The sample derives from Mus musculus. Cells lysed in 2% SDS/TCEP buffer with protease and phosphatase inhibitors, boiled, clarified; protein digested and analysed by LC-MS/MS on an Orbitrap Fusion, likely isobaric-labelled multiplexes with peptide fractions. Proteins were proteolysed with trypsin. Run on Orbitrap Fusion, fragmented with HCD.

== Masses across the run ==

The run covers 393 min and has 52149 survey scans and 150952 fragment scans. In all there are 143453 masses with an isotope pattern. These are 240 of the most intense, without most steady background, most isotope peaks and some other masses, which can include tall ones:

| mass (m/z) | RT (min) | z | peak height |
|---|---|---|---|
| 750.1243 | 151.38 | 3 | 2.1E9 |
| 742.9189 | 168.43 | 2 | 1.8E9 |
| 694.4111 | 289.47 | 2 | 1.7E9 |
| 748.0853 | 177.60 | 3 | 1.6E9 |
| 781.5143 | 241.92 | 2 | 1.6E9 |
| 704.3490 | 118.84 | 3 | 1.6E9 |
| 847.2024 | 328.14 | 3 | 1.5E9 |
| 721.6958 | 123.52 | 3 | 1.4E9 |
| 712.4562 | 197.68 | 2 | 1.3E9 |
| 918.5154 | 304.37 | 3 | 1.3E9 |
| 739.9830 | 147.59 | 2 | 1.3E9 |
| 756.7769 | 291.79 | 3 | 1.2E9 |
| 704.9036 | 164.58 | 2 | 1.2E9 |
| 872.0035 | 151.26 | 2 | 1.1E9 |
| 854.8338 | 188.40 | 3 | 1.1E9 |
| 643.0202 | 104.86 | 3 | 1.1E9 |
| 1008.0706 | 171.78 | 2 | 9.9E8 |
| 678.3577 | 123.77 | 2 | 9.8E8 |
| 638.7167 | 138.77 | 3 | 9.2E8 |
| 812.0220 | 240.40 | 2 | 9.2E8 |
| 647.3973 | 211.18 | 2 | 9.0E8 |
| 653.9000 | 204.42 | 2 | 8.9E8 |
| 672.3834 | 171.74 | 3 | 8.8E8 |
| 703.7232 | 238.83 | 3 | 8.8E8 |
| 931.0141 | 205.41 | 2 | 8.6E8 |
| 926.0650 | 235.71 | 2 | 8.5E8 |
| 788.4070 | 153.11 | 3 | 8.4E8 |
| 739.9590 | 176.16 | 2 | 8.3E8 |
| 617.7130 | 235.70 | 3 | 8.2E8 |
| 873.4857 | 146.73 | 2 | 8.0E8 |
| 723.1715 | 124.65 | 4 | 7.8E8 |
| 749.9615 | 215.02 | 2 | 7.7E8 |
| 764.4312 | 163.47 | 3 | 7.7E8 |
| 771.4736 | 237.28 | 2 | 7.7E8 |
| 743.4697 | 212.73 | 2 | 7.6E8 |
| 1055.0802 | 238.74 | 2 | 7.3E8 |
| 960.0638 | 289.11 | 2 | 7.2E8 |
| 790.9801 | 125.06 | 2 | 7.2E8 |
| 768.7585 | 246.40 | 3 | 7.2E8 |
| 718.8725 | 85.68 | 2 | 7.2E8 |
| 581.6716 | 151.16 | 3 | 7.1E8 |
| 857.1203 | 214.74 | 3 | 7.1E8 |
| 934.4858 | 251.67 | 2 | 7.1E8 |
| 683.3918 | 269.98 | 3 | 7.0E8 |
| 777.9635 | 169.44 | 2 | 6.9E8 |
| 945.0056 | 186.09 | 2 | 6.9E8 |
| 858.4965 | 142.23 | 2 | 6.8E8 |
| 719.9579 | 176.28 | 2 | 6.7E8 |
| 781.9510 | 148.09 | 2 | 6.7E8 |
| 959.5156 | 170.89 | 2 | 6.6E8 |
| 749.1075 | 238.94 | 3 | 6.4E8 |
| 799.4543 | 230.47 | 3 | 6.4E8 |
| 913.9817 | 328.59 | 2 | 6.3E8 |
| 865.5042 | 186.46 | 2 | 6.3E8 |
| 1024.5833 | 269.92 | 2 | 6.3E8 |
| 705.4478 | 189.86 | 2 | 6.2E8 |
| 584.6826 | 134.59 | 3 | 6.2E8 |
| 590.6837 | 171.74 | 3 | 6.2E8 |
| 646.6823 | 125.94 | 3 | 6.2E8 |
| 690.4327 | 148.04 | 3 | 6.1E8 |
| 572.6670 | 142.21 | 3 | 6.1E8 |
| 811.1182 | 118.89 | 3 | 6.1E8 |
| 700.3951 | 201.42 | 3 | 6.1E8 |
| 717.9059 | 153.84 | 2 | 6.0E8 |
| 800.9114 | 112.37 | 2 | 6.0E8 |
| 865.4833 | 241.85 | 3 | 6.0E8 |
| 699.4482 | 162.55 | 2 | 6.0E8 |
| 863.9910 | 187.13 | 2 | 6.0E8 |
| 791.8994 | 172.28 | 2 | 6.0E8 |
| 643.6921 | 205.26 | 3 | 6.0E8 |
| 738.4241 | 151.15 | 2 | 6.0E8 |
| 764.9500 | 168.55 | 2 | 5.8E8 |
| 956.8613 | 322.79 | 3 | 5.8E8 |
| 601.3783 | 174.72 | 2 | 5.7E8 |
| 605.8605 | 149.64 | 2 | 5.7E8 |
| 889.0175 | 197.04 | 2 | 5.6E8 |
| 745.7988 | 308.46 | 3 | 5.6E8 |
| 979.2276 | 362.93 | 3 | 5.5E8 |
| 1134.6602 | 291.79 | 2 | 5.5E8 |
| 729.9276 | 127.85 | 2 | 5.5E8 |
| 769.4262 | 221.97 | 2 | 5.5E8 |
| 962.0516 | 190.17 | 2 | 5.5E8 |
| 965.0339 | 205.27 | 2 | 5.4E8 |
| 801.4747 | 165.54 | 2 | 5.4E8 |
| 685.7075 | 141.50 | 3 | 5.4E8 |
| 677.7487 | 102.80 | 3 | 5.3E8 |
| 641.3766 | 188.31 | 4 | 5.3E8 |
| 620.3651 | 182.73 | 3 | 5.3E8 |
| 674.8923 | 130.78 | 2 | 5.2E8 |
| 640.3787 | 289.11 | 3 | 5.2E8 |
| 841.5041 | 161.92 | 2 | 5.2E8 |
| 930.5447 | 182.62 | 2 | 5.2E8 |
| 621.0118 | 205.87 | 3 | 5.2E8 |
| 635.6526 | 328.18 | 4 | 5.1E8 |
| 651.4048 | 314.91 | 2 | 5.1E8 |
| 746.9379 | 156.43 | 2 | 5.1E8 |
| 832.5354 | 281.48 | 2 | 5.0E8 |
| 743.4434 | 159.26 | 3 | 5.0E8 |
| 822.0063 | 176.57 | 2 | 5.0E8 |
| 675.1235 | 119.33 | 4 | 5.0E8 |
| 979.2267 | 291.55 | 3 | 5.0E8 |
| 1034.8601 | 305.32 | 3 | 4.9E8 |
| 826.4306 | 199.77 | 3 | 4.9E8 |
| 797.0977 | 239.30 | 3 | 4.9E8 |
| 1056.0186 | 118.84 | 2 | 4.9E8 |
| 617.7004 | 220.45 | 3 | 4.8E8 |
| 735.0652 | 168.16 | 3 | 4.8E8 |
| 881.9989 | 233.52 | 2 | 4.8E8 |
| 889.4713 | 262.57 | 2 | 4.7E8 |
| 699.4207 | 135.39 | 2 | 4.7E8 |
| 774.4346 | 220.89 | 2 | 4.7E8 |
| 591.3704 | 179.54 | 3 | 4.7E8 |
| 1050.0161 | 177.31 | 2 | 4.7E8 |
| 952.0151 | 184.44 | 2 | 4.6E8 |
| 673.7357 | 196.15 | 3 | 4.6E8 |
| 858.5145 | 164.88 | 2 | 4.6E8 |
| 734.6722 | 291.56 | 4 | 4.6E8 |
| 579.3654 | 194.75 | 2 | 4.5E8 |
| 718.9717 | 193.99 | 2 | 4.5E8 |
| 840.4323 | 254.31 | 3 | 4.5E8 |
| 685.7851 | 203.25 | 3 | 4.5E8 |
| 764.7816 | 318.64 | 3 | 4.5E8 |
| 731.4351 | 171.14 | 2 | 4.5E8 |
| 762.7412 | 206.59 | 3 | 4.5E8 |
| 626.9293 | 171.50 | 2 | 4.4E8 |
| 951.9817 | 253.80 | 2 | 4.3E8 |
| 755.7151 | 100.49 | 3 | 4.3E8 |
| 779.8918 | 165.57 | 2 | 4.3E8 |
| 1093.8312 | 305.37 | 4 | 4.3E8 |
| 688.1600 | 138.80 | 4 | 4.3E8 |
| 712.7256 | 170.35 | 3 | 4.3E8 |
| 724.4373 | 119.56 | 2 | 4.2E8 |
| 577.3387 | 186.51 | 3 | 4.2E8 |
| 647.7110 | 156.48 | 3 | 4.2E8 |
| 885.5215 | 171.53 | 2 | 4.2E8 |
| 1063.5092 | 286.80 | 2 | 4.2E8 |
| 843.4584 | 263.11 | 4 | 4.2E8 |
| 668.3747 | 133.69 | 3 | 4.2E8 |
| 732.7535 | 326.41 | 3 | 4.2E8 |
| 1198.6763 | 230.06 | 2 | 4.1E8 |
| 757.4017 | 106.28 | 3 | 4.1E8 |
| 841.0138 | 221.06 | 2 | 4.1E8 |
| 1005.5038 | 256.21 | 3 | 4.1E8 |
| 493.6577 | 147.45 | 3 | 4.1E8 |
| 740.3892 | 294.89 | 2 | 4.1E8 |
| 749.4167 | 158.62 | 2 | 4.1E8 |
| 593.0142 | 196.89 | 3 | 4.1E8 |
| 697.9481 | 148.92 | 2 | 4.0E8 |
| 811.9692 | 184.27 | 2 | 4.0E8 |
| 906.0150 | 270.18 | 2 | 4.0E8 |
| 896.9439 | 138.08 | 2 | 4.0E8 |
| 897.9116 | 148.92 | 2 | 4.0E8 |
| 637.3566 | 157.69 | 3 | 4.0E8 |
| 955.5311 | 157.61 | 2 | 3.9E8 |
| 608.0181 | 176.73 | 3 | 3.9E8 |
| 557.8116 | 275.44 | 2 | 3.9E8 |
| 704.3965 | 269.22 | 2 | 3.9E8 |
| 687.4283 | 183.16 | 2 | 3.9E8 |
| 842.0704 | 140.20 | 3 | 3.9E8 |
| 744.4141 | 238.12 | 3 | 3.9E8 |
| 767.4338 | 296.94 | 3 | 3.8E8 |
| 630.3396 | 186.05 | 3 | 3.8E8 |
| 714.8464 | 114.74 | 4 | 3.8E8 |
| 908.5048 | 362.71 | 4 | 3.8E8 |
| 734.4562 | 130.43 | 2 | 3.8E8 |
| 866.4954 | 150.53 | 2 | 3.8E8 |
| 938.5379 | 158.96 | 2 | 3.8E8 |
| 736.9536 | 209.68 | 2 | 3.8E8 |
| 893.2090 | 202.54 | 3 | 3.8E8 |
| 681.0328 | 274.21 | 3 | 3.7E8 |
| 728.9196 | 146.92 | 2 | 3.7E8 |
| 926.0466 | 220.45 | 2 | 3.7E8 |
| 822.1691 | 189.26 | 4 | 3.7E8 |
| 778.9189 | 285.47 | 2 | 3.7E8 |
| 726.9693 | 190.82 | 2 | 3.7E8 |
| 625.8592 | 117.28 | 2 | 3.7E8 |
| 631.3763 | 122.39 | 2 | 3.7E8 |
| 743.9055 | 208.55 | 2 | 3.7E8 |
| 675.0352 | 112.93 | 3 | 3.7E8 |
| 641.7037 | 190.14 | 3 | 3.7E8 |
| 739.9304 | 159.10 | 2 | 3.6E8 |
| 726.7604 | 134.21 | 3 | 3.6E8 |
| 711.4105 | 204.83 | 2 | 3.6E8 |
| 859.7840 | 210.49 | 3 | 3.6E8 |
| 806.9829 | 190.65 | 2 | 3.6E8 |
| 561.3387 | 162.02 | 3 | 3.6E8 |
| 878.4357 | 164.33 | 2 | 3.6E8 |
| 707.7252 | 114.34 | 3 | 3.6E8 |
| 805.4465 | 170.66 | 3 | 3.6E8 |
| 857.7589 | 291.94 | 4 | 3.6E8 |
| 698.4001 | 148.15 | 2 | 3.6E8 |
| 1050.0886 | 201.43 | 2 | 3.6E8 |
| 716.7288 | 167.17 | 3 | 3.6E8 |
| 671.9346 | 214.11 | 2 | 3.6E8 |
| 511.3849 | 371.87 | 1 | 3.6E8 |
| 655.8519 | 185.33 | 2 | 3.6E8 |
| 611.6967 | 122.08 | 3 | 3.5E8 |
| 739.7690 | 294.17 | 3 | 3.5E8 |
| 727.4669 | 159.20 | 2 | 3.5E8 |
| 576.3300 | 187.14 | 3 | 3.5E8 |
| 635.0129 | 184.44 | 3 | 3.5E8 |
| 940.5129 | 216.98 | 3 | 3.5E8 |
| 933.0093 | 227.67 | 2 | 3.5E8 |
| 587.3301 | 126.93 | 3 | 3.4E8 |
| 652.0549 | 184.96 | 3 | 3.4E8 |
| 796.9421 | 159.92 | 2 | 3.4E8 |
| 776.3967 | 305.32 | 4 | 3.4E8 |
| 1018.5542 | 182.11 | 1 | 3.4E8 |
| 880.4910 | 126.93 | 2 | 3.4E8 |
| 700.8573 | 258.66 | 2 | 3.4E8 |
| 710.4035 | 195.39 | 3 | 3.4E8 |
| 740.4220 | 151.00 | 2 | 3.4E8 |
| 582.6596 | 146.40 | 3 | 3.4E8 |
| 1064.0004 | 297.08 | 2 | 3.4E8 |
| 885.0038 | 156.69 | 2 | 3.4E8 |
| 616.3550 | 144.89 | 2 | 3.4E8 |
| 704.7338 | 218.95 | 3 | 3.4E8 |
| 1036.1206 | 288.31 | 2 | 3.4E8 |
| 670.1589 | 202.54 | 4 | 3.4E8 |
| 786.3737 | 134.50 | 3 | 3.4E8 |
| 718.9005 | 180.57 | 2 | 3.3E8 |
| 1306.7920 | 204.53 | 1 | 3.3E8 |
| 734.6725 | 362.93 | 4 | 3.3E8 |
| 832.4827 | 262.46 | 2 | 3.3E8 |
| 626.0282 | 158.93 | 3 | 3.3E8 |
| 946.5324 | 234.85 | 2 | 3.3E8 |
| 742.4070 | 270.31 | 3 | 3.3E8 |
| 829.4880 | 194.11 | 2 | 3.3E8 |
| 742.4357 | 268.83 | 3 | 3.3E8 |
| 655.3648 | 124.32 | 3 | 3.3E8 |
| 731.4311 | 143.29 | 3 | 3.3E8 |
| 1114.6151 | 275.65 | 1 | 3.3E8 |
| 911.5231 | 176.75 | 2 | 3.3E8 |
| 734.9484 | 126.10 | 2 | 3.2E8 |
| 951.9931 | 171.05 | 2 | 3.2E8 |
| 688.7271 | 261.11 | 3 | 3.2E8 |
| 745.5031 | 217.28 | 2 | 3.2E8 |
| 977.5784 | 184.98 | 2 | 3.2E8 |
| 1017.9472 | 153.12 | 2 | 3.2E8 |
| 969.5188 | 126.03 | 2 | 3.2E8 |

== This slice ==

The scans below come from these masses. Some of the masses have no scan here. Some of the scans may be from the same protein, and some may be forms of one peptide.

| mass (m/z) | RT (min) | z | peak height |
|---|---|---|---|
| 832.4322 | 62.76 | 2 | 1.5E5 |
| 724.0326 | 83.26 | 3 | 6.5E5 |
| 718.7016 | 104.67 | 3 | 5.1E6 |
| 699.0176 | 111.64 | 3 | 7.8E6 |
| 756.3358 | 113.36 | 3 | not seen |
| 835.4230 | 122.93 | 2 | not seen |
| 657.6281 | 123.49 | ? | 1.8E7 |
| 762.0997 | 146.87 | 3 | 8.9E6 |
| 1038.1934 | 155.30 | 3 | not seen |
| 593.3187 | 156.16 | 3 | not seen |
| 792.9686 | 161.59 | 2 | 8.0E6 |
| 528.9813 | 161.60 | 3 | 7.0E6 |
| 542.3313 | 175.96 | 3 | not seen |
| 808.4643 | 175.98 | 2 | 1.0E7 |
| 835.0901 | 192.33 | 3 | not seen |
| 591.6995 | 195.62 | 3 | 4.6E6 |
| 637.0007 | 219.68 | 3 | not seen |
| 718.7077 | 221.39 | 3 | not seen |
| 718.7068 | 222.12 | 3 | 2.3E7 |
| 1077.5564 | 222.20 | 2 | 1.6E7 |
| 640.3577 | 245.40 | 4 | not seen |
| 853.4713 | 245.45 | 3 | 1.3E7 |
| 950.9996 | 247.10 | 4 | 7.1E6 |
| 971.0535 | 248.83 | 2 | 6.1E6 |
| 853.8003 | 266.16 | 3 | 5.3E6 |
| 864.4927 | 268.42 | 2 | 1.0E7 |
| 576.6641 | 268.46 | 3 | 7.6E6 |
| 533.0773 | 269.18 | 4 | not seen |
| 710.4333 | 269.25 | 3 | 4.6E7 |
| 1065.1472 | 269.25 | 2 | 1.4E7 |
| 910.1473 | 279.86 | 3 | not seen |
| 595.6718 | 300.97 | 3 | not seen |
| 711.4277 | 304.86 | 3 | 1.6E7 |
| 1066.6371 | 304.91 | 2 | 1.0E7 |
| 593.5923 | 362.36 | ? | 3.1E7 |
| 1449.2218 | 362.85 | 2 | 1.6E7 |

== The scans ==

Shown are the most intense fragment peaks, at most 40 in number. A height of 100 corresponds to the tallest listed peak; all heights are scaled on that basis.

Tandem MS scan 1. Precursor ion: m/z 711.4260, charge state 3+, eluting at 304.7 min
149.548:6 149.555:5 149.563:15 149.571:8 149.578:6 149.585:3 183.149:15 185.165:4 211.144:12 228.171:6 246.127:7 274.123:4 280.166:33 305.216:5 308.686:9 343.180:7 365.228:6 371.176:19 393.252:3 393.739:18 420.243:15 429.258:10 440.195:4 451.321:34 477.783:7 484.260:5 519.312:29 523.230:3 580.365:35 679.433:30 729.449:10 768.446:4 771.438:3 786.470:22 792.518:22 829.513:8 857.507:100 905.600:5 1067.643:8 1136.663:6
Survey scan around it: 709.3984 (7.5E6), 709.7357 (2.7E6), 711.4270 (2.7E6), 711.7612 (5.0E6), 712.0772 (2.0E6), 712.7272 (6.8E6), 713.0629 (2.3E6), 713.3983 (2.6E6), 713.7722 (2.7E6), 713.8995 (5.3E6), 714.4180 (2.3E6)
Likeliest peptide: [TMTpro]-DVPLGAPLC[Carbamidomethyl]IIVEK[TMTpro], probability 99%
Peak assignments:
451.321	y1
580.365	y2
679.433	y3
792.518	y4
905.600	y5
420.243	b1
519.312	b2
729.449	b4
786.470	b5
857.507	b6
1067.643	b8
829.513	a6
183.149	int. PL-CO
211.144	int. PL
246.127	int. LC[Carbamidomethyl]-CO
274.123	int. LC[Carbamidomethyl]
371.176	int. PLC[Carbamidomethyl]
484.260	int. PLC[Carbamidomethyl]I
305.216	intact tag

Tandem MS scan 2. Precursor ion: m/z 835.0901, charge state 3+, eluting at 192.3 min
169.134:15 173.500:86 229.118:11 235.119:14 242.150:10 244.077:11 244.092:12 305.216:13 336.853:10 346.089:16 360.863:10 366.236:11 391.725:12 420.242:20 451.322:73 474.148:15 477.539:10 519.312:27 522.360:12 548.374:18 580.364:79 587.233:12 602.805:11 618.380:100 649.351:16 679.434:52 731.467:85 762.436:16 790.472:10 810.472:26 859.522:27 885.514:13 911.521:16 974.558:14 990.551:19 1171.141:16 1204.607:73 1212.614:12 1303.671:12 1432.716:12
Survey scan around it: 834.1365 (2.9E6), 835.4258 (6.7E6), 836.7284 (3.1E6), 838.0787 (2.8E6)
Likeliest peptide: [TMTpro]-DVVIQDDDVEC[Carbamidomethyl]TMVEK[TMTpro], probability 99%
Peak assignments:
451.322	y1
580.364	y2
679.434	y3
810.472	y4
911.521	y5
420.242	b1
519.312	b2
618.380	b3
731.467	b4
859.522	b5
974.558	b6
1204.607	b8
1303.671	b9
1432.716	b10
229.118	int. VE
242.150	int. IQ
244.092	int. QD
346.089	int. DDD
474.148	int. QDDD
305.216	intact tag

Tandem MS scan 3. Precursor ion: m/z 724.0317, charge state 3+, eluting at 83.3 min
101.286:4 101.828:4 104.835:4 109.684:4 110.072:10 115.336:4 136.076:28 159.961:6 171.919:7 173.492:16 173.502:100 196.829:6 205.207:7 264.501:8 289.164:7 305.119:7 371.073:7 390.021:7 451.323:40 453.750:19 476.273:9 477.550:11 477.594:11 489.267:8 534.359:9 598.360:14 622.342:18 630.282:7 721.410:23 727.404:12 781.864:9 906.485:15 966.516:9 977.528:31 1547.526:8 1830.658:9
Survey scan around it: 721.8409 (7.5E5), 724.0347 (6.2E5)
Likeliest peptide: [TMTpro]-ESTVQGAYSSEEM[Oxidation]K[TMTpro], probability 99%
Peak assignments:
451.323	y1
598.360	y2
727.404	y3
622.342	b3
721.410	b4
906.485	b6
977.528	b7
534.359	y2-CH4SO
966.516	y6-CH4SO
136.076	immonium Y

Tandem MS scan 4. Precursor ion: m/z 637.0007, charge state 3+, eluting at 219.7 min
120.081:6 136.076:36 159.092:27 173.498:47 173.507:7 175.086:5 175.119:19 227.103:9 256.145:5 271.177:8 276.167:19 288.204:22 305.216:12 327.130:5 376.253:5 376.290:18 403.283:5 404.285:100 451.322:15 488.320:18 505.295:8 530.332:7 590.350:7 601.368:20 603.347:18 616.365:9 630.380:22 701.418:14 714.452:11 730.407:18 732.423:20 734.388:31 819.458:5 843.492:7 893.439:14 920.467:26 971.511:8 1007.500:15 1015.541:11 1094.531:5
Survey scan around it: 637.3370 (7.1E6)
Likeliest peptide: [TMTpro]-VPEANSSWMDTVIR, probability 99%
Peak assignments:
175.119	y1
288.204	y2
488.320	y4
603.347	y5
734.388	y6
920.467	y7
1007.500	y8
1094.531	y9
404.285	b1
630.380	b3
701.418	b4
271.177	y2-NH3
971.511	b7-H2O
376.290	a1
227.103	int. PE
159.092	immonium W
305.216	intact tag

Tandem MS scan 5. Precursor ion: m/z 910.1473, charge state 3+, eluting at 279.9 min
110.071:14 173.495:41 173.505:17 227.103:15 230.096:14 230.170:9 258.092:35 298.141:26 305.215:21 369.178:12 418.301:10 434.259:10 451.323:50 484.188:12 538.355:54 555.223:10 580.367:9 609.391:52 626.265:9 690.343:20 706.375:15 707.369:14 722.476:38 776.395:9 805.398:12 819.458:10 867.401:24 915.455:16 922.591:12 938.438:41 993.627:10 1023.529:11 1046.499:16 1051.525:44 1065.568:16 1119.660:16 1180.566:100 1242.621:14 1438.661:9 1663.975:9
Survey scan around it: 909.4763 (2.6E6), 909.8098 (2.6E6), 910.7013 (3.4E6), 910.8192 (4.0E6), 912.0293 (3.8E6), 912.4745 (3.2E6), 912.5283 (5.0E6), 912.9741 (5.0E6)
Likeliest peptide: [TMTpro]-ADYFNMPVHMVPTELVEK[TMTpro], probability 90%
Peak assignments:
451.323	y1
580.367	y2
1119.660	y7
915.455	b5
1046.499	b6
1242.621	b8
690.343	b9^2
805.398	b11^2
110.071	immonium H
305.215	intact tag
Probably co-isolated: [TMTpro]-ESWC[Carbamidomethyl]AIEPC[Carbamidomethyl]PEAASLLASK[TMTpro] (3+, m/z 909.80): y2 538.355, y3 609.391, b3 707.369, y4 722.476, b4 867.401, y6 922.591, b5 938.438, y7 993.627, b6 1051.525, b7 1180.566

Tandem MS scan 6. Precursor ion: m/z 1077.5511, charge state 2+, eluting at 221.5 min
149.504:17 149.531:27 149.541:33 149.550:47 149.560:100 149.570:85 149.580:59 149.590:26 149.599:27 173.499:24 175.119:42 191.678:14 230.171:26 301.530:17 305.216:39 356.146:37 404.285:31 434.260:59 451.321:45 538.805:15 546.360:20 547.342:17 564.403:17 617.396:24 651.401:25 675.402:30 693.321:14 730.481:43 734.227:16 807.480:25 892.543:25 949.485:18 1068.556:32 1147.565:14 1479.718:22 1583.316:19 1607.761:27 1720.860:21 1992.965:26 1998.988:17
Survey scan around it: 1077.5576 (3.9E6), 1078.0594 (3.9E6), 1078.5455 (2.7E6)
Likeliest peptide: [TMTpro]-EIQSSNLETAMSVIGDR, probability 90%
Peak assignments:
175.119	y1
949.485	y9
1479.718	y14
1607.761	y15
1720.860	y16
434.260	b1
547.342	b2
675.402	b3
1068.556	parent-H2O^2
305.216	intact tag

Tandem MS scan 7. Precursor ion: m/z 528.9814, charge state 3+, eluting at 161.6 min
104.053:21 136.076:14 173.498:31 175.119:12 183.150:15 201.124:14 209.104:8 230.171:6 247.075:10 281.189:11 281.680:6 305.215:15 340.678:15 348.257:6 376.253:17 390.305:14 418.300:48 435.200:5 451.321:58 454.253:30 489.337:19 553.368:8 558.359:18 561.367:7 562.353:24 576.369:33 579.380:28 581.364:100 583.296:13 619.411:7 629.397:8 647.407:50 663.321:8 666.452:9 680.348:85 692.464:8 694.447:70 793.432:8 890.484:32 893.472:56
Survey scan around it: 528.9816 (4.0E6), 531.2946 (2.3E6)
Likeliest peptide: [TMTpro]-ALSAMDLQK[TMTpro], probability 99%
Peak assignments:
451.321	y1
579.380	y2
692.464	y3
376.253	b1
489.337	b2
576.369	b3
647.407	b4
893.472	b6
561.367	y2-H2O
562.353	y2-NH3
281.680	y2-NH3^2
558.359	b3-H2O
629.397	b4-H2O
348.257	a1
619.411	a4
104.053	immonium M
305.215	intact tag
Probably co-isolated: [TMTpro]-IYIPLPEAHAR (3+, m/z 528.65): y1 175.119, y4 454.253, b2 581.364, y5 583.296, y6 680.348, b3 694.447, y7 793.432, y8 890.484

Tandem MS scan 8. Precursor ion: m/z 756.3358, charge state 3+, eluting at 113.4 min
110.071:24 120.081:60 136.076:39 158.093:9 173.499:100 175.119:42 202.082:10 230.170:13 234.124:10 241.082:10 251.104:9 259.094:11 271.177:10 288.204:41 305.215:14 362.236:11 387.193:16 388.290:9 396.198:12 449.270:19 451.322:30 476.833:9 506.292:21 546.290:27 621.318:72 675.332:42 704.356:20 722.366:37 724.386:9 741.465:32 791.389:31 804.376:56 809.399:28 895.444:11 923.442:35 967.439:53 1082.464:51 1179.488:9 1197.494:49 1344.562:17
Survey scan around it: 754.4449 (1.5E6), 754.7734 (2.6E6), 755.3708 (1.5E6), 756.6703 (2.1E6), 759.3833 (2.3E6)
Likeliest peptide: [TMTpro]-GSGDTSNFDDYEEEEIR, probability 99%
Peak assignments:
175.119	y1
288.204	y2
546.290	y4
675.332	y5
804.376	y6
967.439	y7
1082.464	y8
1197.494	y9
1344.562	y10
362.236	b1
449.270	b2
506.292	b3
621.318	b4
722.366	b5
809.399	b6
923.442	b7
158.093	y1-NH3
271.177	y2-NH3
1179.488	y9-H2O
704.356	b5-H2O
791.389	b6-H2O
895.444	a7
202.082	int. SN
241.082	int. EE-H2O
259.094	int. EE
120.081	immonium F
136.076	immonium Y
305.215	intact tag

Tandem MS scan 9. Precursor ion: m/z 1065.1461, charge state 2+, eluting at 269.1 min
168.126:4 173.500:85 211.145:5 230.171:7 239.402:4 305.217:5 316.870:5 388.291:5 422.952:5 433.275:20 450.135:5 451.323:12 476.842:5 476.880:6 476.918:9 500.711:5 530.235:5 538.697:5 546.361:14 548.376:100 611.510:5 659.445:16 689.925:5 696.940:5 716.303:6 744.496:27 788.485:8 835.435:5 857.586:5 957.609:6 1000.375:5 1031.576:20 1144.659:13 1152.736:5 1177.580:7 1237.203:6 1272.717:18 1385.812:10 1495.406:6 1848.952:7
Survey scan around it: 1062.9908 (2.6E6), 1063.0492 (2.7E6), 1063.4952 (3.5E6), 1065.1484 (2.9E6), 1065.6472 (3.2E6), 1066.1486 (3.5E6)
Likeliest peptide: [TMTpro]-QILENELQIPVPK[TMTpro], probability 99%
Peak assignments:
451.323	y1
548.376	y2
744.496	y4
857.586	y5
433.275	b1
546.361	b2
659.445	b3
788.485	b4
1031.576	b6
1144.659	b7
1272.717	b8
1385.812	b9
211.145	int. IP
305.217	intact tag

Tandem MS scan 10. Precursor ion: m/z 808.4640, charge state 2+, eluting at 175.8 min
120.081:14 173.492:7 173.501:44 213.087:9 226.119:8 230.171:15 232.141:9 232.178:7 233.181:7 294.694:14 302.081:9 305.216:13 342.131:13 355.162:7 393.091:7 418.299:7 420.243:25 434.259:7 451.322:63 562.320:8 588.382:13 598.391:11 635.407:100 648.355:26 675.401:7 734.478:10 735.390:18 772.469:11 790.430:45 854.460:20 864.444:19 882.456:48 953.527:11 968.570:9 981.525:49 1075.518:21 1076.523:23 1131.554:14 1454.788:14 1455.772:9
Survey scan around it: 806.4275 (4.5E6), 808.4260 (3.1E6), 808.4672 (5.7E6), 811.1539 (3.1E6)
Likeliest peptide: [TMTpro]-DIDSFVPSK[TMTpro], probability 99%
Peak assignments:
451.322	y1
635.407	y3
734.478	y4
968.570	y6
420.243	b1
648.355	b3
735.390	b4
882.456	b5
981.525	b6
864.444	b5-H2O
854.460	a5
953.527	a6
120.081	immonium F
305.216	intact tag

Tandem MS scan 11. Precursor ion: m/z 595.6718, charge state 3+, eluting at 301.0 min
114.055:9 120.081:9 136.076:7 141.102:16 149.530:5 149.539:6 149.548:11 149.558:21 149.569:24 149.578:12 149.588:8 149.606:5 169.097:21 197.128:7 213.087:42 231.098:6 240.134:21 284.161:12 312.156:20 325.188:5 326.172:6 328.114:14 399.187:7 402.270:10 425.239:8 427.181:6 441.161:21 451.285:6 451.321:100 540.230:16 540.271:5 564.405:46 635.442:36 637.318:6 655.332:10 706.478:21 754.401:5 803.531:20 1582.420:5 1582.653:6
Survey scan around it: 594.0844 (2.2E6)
Likeliest peptide: [Acetyl]-ADPDVLTEVPAALK[TMTpro], probability 99%
Peak assignments:
451.321	y1
564.405	y2
635.442	y3
706.478	y4
803.531	y5
402.270	y5^2
114.055	b1
441.161	b4
540.230	b5
141.102	int. PA-CO
169.097	int. PA
197.128	int. VP
213.087	int. DP
231.098	int. TE
240.134	int. PAA
312.156	int. PDV
326.172	int. EVP
328.114	int. DPD
425.239	int. PDVL
427.181	int. DPDV
655.332	int. PDVLTE

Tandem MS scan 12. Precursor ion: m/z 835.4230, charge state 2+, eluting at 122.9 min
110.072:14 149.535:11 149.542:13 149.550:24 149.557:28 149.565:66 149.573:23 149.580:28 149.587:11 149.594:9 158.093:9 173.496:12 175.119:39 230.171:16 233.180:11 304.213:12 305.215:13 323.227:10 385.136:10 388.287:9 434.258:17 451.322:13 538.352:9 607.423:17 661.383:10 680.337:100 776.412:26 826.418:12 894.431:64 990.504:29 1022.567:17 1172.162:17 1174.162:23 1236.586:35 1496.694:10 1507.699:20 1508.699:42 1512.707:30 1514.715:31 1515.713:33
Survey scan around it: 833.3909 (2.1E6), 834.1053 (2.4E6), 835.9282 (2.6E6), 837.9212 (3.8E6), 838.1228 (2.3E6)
Likeliest peptide: [TMTpro]-EGGIDVDTFQER, probability 90%
Peak assignments:
175.119	y1
680.337	y5
894.431	y7
1236.586	y11
434.258	b1
661.383	b4
776.412	b5
990.504	b7
158.093	y1-NH3
826.418	parent-H2O^2
305.215	intact tag

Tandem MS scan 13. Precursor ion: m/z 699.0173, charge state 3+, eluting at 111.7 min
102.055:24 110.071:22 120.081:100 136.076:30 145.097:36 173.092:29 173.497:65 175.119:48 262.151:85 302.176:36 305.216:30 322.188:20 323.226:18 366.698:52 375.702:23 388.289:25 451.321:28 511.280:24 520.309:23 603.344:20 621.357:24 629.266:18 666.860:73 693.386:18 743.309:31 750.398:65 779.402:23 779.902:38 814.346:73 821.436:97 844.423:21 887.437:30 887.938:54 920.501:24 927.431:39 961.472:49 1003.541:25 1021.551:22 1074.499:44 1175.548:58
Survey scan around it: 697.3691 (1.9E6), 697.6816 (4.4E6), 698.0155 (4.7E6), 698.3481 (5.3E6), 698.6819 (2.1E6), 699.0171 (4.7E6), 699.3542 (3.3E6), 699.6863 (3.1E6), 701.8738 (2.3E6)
Likeliest peptide: [TMTpro]-SQTEAVTFLANHDDSR, probability 99%
Peak assignments:
175.119	y1
262.151	y2
629.266	y5
743.309	y6
814.346	y7
927.431	y8
1074.499	y9
1175.548	y10
520.309	b2
621.357	b3
750.398	b4
821.436	b5
920.501	b6
1021.551	b7
603.344	b3-H2O
1003.541	b7-H2O
102.055	immonium E
110.071	immonium H
120.081	immonium F
305.216	intact tag

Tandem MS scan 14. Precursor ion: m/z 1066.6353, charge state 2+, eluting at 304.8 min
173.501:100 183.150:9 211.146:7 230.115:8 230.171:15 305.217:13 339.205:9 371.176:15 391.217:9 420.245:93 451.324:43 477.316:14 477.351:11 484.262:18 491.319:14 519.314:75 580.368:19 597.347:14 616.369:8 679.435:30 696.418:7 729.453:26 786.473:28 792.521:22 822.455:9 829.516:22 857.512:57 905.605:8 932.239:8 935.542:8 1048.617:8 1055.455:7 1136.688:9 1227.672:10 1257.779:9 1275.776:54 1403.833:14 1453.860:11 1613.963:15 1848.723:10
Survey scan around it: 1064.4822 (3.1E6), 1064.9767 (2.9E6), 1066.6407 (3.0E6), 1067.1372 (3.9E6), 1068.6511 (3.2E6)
The same neutral mass as scan 1, at another charge and at about the same time. Shared peaks include scan 1's b4, b5, b6, y1, y2, y3, y4 and y5.
Likeliest peptide: [TMTpro]-DVPLGAPLC[Carbamidomethyl]IIVEK[TMTpro], probability 99%
Peak assignments:
451.324	y1
580.368	y2
679.435	y3
792.521	y4
905.605	y5
1275.776	y8
1403.833	y10
1613.963	y12
420.245	b1
519.314	b2
616.369	b3
729.453	b4
786.473	b5
857.512	b6
1227.672	b9
1453.860	b11
1048.617	y6-NH3
491.319	a2
829.516	a6
183.150	int. PL-CO
211.146	int. PL
339.205	int. PLGA
371.176	int. PLC[Carbamidomethyl]
484.262	int. PLC[Carbamidomethyl]I
597.347	int. PLC[Carbamidomethyl]II
696.418	int. PLC[Carbamidomethyl]IIV
305.217	intact tag

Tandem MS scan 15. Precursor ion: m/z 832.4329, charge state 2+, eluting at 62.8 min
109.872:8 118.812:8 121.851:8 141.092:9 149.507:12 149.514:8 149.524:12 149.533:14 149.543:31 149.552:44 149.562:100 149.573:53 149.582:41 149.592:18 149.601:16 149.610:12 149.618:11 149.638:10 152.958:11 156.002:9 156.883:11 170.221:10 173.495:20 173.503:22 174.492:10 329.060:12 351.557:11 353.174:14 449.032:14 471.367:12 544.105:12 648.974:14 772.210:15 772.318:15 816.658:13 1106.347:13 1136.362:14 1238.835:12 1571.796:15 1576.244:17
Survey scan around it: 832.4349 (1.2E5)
Likeliest peptide: none found

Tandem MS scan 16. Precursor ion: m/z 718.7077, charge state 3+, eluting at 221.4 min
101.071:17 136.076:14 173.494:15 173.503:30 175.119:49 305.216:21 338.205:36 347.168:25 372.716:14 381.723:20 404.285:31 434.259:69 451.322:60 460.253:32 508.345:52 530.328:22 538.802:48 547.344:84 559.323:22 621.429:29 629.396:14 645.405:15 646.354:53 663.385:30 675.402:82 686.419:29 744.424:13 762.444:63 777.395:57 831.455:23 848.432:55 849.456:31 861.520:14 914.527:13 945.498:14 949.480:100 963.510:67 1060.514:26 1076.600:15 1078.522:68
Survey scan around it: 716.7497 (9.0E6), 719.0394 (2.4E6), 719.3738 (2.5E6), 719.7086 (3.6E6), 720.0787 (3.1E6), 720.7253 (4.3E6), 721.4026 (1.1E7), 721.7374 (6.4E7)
The same neutral mass as scan 6, at another charge and at about the same time. The peaks in common include that scan's b1, b2, b3, y1 and y9.
Likeliest peptide: [TMTpro]-EIQSSNLETAMSVIGDR, probability 99%
Peak assignments:
175.119	y1
347.168	y3
460.253	y4
559.323	y5
646.354	y6
777.395	y7
848.432	y8
949.480	y9
1078.522	y10
434.259	b1
547.344	b2
675.402	b3
963.510	b6
1076.600	b7
1060.514	y10-H2O
744.424	b4-H2O
831.455	b5-H2O
945.498	b6-H2O
101.071	immonium Q
305.216	intact tag

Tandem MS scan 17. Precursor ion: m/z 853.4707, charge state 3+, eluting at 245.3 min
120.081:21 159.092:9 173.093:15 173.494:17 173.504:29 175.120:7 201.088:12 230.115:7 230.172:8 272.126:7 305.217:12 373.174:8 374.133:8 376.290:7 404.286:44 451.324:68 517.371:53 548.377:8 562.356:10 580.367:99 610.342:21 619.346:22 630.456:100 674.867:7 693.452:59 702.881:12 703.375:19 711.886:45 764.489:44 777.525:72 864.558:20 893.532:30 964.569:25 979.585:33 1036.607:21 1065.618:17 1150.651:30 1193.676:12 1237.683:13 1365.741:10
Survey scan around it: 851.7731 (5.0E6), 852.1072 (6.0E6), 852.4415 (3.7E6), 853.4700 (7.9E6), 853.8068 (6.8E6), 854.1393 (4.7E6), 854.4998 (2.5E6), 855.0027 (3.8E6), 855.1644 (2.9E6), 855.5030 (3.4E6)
Likeliest peptide: [TMTpro]-VLLFSDGNSQGATAEAIEK[TMTpro], probability 99%
Peak assignments:
451.324	y1
580.367	y2
693.452	y3
764.489	y4
893.532	y5
964.569	y6
1065.618	y7
1193.676	y9
404.286	b1
517.371	b2
630.456	b3
777.525	b4
864.558	b5
979.585	b6
1036.607	b7
1150.651	b8
1237.683	b9
1365.741	b10
562.356	y2-H2O
376.290	a1
173.093	int. AT
201.088	int. AE
230.115	int. GAT
272.126	int. AEA
373.174	int. ATAE
374.133	int. SDGN
120.081	immonium F
305.217	intact tag

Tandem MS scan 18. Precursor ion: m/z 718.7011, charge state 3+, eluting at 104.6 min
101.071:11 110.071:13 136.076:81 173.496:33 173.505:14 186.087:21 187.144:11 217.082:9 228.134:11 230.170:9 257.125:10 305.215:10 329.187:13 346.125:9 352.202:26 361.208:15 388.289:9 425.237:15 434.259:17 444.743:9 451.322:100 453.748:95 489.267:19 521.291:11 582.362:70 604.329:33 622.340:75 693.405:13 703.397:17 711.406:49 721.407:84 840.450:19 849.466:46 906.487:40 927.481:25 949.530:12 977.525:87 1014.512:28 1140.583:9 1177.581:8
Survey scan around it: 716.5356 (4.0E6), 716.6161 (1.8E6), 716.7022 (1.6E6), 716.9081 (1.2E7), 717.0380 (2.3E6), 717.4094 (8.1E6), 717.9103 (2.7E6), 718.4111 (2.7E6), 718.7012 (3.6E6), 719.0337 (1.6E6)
Compared with scan 3, the neutral mass is about 15.99 Da lighter. The peaks in common include that scan's b3, b4, b6, b7 and y1. Moved by the same mass: that scan's y2 to 582.362, y3 to 711.406.
Likeliest peptide: [TMTpro]-ESTVQGAYSSEEMK[TMTpro], probability 99%
Peak assignments:
451.322	y1
582.362	y2
711.406	y3
840.450	y4
927.481	y5
1014.512	y6
1177.581	y7
434.259	b1
521.291	b2
622.340	b3
721.407	b4
849.466	b5
906.487	b6
977.525	b7
1140.583	b8
604.329	b3-H2O
703.397	b4-H2O
949.530	a7
186.087	int. QG
217.082	int. SE
228.134	int. VQ
257.125	int. QGA
346.125	int. SEE
101.071	immonium Q
136.076	immonium Y
305.215	intact tag

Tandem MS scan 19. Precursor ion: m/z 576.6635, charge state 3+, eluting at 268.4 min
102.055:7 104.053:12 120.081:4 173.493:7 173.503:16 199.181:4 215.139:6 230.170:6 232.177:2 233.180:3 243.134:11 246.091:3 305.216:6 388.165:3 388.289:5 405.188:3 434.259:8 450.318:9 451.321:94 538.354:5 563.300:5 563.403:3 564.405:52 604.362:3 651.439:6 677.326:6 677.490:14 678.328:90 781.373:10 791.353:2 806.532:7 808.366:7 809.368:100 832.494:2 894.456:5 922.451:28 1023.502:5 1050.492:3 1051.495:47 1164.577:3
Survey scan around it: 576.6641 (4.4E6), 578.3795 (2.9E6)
Likeliest peptide: [TMTpro]-EEDMLELLK[TMTpro], probability 99%
Peak assignments:
451.321	y1
564.405	y2
677.490	y3
806.532	y4
434.259	b1
563.300	b2
678.328	b3
809.368	b4
922.451	b5
1051.495	b6
1164.577	b7
791.353	b4-H2O
781.373	a4
894.456	a5
1023.502	a6
215.139	int. LE-CO
243.134	int. LE
102.055	immonium E
104.053	immonium M
305.216	intact tag

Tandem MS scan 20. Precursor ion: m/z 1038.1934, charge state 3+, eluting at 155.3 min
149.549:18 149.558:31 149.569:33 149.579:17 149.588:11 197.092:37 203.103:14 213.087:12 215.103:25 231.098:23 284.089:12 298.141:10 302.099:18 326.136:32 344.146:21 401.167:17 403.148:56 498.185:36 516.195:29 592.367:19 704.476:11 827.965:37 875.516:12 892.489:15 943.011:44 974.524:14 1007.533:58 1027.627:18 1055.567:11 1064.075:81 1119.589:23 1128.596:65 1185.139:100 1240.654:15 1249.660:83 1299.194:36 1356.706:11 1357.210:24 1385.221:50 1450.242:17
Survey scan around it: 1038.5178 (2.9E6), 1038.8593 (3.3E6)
Likeliest peptide: [Acetyl]-ATEGDVELELETETSGPERPPEK[TMTpro]PR, probability 99%
Peak assignments:
704.476	y3
1027.627	y6
592.367	y7^2
827.965	y12^2
892.489	y13^2
943.011	y14^2
1007.533	y15^2
1064.075	y16^2
1128.596	y17^2
1185.139	y18^2
1249.660	y19^2
1299.194	y20^2
1356.706	y21^2
1385.221	y22^2
215.103	b2
344.146	b3
401.167	b4
516.195	b5
1055.567	y16-NH3^2
1119.589	y17-H2O^2
1240.654	y19-H2O^2
197.092	b2-H2O
326.136	b3-H2O
498.185	b5-H2O
203.103	int. TE-CO
213.087	int. TE-H2O
231.098	int. TE
284.089	int. EGD-H2O
302.099	int. EGD
403.148	int. TEGD
1357.210	y21^2 M+1

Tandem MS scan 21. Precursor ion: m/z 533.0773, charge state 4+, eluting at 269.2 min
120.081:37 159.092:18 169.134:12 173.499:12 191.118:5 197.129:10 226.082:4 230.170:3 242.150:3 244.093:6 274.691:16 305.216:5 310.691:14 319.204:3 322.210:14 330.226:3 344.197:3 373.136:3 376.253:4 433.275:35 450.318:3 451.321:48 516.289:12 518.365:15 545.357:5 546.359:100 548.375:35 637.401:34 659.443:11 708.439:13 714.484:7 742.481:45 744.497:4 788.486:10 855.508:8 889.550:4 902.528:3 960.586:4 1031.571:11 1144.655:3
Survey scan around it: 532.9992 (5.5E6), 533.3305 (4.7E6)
The same neutral mass as scan 9, at another charge and at about the same time. The peaks in common include scan 9's b2, b3, b4, b6, b7, y1, y2 and y4.
Likeliest peptide: [TMTpro]-QILENELQIPVPK[TMTpro], probability 99%
Peak assignments:
451.321	y1
548.375	y2
274.691	y2^2
744.497	y4
433.275	b1
546.359	b2
659.443	b3
788.486	b4
902.528	b5
1031.571	b6
1144.655	b7
518.365	a2
169.134	int. PV-CO
197.129	int. PV
226.082	int. EN-H2O
242.150	int. LQ
244.093	int. EN
373.136	int. ENE
305.216	intact tag
Probably co-isolated: [TMTpro]-AGIPVFAWK[TMTpro] (3+, m/z 533.00): y2 637.401, y3 708.439, b5 742.481, y4 855.508, b6 889.550, b7 960.586

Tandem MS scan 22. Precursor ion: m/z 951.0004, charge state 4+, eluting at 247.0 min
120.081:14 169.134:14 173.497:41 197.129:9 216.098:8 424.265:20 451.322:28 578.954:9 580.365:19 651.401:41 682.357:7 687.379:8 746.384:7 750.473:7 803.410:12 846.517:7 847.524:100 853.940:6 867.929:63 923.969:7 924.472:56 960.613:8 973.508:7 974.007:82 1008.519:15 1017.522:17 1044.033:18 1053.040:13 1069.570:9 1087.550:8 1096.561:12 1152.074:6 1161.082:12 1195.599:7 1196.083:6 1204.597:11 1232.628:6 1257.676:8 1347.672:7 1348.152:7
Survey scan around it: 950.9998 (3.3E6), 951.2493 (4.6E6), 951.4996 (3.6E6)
Likeliest peptide: [TMTpro]-TTEELDRVDQNELVSASESQTGFLPVAEK[TMTpro], probability 99%
Peak assignments:
451.322	y1
580.365	y2
651.401	y3
750.473	y4
847.524	y5
424.265	y5^2
960.613	y6
682.357	b9^2
746.384	b10^2
803.410	b11^2
867.929	b12^2
924.472	b13^2
974.007	b14^2
1017.522	b15^2
1053.040	b16^2
1096.561	b17^2
1161.082	b18^2
1204.597	b19^2
1347.672	b22^2
1008.519	b15-H2O^2
1044.033	b16-H2O^2
1087.550	b17-H2O^2
1152.074	b18-H2O^2
1195.599	b19-H2O^2
1196.083	b19-NH3^2
169.134	int. PV-CO
197.129	int. PV
216.098	int. SQ
120.081	immonium F

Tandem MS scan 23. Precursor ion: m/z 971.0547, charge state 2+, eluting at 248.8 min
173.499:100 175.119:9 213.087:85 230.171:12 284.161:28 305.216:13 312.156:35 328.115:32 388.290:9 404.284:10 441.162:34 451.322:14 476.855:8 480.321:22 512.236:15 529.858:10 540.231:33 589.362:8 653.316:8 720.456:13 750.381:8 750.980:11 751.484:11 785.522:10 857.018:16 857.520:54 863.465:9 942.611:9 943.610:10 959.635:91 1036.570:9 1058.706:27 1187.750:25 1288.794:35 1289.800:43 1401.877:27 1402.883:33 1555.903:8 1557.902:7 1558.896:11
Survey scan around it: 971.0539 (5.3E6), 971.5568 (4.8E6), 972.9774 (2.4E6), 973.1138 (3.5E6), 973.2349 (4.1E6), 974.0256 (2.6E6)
Against scan 11, the neutral mass is about 156.10 Da heavier. The peaks in common include that scan's b4 and b5. Shifted by that mass: that scan's y5 to 959.635 (y6 here).
Likeliest peptide: [Acetyl]-ADPDVLTEVPAALK[TMTpro]R, probability 99%
Peak assignments:
175.119	y1
959.635	y6
1058.706	y7
529.858	y7^2
1187.750	y8
1288.794	y9
1401.877	y10
750.980	y11^2
857.018	y13^2
441.162	b4
540.231	b5
653.316	b6
942.611	y6-NH3
512.236	a5
312.156	int. PDV
328.115	int. DPD
785.522	int. PAALK[TMTpro]
305.216	intact tag
751.484	y11^2 M+1
943.610	y6-NH3 M+1
1289.800	y9 M+1
1402.883	y10 M+1

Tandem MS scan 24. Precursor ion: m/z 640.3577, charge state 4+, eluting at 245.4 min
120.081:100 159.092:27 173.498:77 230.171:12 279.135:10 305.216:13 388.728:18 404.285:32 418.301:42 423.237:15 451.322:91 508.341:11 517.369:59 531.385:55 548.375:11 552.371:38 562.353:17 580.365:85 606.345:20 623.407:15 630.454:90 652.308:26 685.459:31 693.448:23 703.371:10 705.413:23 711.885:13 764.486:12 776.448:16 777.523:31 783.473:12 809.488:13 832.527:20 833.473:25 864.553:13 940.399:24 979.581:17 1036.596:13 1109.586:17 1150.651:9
The same neutral mass as scan 17, in a different charge state and at about the same time. Shared peaks include scan 17's b5, b6, b7, b8, y1, y2, y3 and y4.
Likeliest peptide: [TMTpro]-VLLFSDGNSQGATAEAIEK[TMTpro], probability 99%
Peak assignments:
451.322	y1
580.365	y2
693.448	y3
764.486	y4
404.285	b1
517.369	b2
630.454	b3
777.523	b4
864.553	b5
979.581	b6
1036.596	b7
1150.651	b8
562.353	y2-H2O
120.081	immonium F
305.216	intact tag

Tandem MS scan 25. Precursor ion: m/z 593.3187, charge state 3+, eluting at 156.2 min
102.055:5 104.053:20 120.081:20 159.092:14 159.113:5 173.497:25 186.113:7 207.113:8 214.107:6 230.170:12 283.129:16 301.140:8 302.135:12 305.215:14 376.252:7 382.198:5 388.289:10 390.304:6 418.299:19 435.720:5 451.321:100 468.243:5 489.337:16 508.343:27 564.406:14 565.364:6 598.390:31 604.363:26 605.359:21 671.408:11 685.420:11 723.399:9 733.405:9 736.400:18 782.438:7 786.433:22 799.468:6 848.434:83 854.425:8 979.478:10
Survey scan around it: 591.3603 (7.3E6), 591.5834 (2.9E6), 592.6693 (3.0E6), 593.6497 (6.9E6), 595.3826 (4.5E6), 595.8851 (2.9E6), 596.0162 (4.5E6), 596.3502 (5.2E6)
Likeliest peptide: [TMTpro]-AESFDTWANK[TMTpro] isolated at M+1, probability 60%
Peak assignments:
451.321	y1
565.364	y2
376.252	b1
854.425	b5
102.055	immonium E
120.081	immonium F
159.092	immonium W
305.215	intact tag

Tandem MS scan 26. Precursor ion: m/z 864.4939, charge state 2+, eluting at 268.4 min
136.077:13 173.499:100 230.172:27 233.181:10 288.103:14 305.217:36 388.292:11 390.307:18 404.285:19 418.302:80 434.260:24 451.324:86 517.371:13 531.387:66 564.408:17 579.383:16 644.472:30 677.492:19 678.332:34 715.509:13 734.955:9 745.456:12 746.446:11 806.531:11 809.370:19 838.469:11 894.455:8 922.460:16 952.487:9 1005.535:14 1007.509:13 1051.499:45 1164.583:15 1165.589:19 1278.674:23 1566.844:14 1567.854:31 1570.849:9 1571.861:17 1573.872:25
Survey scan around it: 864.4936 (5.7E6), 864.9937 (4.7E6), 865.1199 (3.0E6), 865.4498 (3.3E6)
The same neutral mass as scan 19, at another charge and at about the same time. Recurring here: scan 19's b4, b5, b6, b7, y1, y2, y3 and y4.
Likeliest peptide: [TMTpro]-EEDMLELLK[TMTpro], probability 99%
Peak assignments:
451.324	y1
564.408	y2
677.492	y3
806.531	y4
434.260	b1
678.332	b3
809.370	b4
922.460	b5
1051.499	b6
1164.583	b7
305.217	intact tag
1165.589	b7 M+1

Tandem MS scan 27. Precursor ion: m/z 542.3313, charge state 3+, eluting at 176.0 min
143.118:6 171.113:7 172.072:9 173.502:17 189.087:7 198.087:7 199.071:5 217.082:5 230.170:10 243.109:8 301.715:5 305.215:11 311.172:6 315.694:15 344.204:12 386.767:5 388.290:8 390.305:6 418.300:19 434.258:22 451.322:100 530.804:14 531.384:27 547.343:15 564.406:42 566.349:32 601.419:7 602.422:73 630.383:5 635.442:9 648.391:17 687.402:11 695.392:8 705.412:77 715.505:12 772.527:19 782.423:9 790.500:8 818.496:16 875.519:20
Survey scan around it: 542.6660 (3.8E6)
Likeliest peptide: [TMTpro]-ILAIGASEDK[TMTpro], probability 99%
Peak assignments:
451.322	y1
566.349	y2
695.392	y3
782.423	y4
418.300	b1
531.384	b2
602.422	b3
715.505	b4
772.527	b5
390.305	a1
143.118	int. IG-CO
171.113	int. IG
189.087	int. SE-CO
199.071	int. SE-H2O
217.082	int. SE
305.215	intact tag

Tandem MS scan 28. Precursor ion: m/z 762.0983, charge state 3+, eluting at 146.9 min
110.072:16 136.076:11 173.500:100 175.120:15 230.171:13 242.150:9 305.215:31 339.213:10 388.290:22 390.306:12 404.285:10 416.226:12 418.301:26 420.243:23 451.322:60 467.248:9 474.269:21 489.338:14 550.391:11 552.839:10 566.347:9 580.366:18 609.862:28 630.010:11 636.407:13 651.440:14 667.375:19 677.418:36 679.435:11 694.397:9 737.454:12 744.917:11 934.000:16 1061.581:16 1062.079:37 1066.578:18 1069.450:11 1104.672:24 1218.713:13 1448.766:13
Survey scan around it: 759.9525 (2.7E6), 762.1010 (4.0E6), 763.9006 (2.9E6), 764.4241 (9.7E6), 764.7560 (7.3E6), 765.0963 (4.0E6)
Likeliest peptide: [TMTpro]-LAFTVDDNPTK[TMTpro]PTTR, probability 99%
Peak assignments:
175.120	y1
474.269	y4
1104.672	y7
552.839	y7^2
1218.713	y8
609.862	y8^2
667.375	y9^2
1448.766	y10
934.000	y14^2
418.301	b1
489.338	b2
636.407	b3
737.454	b4
1066.578	b7
390.306	a1
305.215	intact tag

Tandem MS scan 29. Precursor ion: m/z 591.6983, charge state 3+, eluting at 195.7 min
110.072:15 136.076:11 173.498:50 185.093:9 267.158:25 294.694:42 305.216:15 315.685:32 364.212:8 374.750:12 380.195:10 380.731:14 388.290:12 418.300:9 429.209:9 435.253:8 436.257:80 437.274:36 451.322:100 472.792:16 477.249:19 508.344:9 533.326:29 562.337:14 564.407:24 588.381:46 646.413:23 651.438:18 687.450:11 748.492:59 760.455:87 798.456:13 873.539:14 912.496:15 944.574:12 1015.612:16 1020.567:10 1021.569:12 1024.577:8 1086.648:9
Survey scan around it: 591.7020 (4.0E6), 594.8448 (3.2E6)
Likeliest peptide: [TMTpro]-LDLNLAAAVHK[TMTpro], probability 90%
Peak assignments:
451.322	y1
588.381	y2
294.694	y2^2
687.450	y3
418.300	b1
533.326	b2
646.413	b3
760.455	b4
873.539	b5
944.574	b6
1015.612	b7
1086.648	b8
110.072	immonium H
305.216	intact tag

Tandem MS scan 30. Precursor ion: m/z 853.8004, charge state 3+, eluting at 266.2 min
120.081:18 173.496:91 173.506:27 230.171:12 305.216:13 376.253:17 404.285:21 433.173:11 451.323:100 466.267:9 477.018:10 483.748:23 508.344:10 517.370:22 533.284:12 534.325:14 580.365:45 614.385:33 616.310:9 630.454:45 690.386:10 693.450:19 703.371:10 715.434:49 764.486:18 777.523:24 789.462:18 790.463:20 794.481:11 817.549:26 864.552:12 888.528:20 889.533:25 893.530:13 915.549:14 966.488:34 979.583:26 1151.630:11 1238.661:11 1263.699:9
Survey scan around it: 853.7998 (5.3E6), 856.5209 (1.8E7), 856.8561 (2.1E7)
Compared with scan 24, this peptide measures about 0.98 Da heavier. Recurring here: that scan's b3, b4, b5, b6, y1, y2, y3 and y4. Shifted by that mass: scan 24's b8 to 1151.630.
Likeliest peptide: [TMTpro]-VLLFSDGN[Deamidated]SQGATAEAIEK[TMTpro], probability 98%
Peak assignments:
451.323	y1
580.365	y2
693.450	y3
764.486	y4
893.530	y5
404.285	b1
517.370	b2
630.454	b3
777.523	b4
864.552	b5
979.583	b6
1151.630	b8
1238.661	b9
120.081	immonium F
305.216	intact tag

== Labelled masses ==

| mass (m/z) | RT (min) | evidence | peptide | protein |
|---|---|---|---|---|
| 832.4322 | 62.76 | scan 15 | no label | - |
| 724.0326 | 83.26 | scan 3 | [TMTpro]-ESTVQGAYSSEEM[Oxidation]K[TMTpro] | Gtf2e1 |
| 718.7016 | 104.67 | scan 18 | [TMTpro]-ESTVQGAYSSEEMK[TMTpro] | Gtf2e1 |
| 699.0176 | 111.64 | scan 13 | [TMTpro]-SQTEAVTFLANHDDSR | Poldip2 |
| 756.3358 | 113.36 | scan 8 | [TMTpro]-GSGDTSNFDDYEEEEIR | Prkacb |
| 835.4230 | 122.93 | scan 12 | [TMTpro]-EGGIDVDTFQER | Gtf2e1 |
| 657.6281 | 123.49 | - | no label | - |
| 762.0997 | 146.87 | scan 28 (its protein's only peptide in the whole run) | [TMTpro]-LAFTVDDNPTK[TMTpro]PTTR | Wwox (rests on one peptide) |
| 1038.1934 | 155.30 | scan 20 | [Acetyl]-ATEGDVELELETETSGPERPPEK[TMTpro]PR | Hypk |
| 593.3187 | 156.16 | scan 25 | [TMTpro]-AESFDTWANK[TMTpro] isolated at M+1 (uncertain) | Kdm5c, if the peptide is right |
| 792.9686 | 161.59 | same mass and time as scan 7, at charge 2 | [TMTpro]-ALSAMDLQK[TMTpro] | Chmp1a |
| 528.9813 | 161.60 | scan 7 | [TMTpro]-ALSAMDLQK[TMTpro] | Chmp1a |
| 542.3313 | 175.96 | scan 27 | [TMTpro]-ILAIGASEDK[TMTpro] | Dlat |
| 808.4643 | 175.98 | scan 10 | [TMTpro]-DIDSFVPSK[TMTpro] | Dlat |
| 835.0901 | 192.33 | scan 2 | [TMTpro]-DVVIQDDDVEC[Carbamidomethyl]TMVEK[TMTpro] | Prkca (or a close relative) |
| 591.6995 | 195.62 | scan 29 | [TMTpro]-LDLNLAAAVHK[TMTpro] | Kdm5c |
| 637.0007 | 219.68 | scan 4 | [TMTpro]-VPEANSSWMDTVIR | Dlat |
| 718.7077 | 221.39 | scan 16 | [TMTpro]-EIQSSNLETAMSVIGDR | Hypk |
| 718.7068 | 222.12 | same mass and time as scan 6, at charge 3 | [TMTpro]-EIQSSNLETAMSVIGDR | Hypk |
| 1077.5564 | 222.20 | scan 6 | [TMTpro]-EIQSSNLETAMSVIGDR | Hypk |
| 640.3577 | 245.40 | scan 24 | [TMTpro]-VLLFSDGNSQGATAEAIEK[TMTpro] | Col6a1 |
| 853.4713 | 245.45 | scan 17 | [TMTpro]-VLLFSDGNSQGATAEAIEK[TMTpro] | Col6a1 |
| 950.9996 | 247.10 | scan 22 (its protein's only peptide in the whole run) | [TMTpro]-TTEELDRVDQNELVSASESQTGFLPVAEK[TMTpro] | Slc7a1 (rests on one peptide) |
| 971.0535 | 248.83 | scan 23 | [Acetyl]-ADPDVLTEVPAALK[TMTpro]R | Gtf2e1 |
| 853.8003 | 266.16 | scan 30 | [TMTpro]-VLLFSDGN[Deamidated]SQGATAEAIEK[TMTpro] | Col6a1 |
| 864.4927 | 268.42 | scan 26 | [TMTpro]-EEDMLELLK[TMTpro] | Gtf2e1 |
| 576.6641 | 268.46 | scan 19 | [TMTpro]-EEDMLELLK[TMTpro] | Gtf2e1 |
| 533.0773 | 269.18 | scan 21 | [TMTpro]-QILENELQIPVPK[TMTpro] | Faf1 |
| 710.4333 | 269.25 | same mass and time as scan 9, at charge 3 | [TMTpro]-QILENELQIPVPK[TMTpro] | Faf1 |
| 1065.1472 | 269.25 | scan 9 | [TMTpro]-QILENELQIPVPK[TMTpro] | Faf1 |
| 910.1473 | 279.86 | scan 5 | [TMTpro]-ADYFNMPVHMVPTELVEK[TMTpro] | Kdm5c |
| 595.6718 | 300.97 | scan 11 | [Acetyl]-ADPDVLTEVPAALK[TMTpro] | Gtf2e1 |
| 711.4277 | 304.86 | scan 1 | [TMTpro]-DVPLGAPLC[Carbamidomethyl]IIVEK[TMTpro] | Dlat |
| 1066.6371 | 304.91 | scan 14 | [TMTpro]-DVPLGAPLC[Carbamidomethyl]IIVEK[TMTpro] | Dlat |
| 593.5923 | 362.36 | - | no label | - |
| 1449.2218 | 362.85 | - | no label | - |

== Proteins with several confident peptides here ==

- Scans 1, 4, 10, 14 and 27: 4 peptides of Dihydrolipoyllysine-residue acetyltransferase component of pyruvate dehydrogenase complex, mitochondrial (Dlat, Q8BMF4). These scans cover residues 282-295, 383-391, 486-499 and 582-591 of its 642 residues.
- Scans 3, 11, 12, 18, 19, 23 and 26: 5 peptides of General transcription factor IIE subunit 1 (Gtf2e1, Q9D0D5). These scans cover residues 2-16, 45-53 and 283-308 of its 440 residues.
- Scans 5 and 29: 2 peptides of Lysine-specific demethylase 5C (Kdm5c, P41230). These scans cover residues 406-423 and 658-668 of its 1554 residues. Scan 25 may belong here too.
- Scans 6, 16 and 20: 2 peptides of Huntingtin-interacting protein K (Hypk, Q9CR41). These scans cover residues 2-26 and 46-62 of its 121 residues.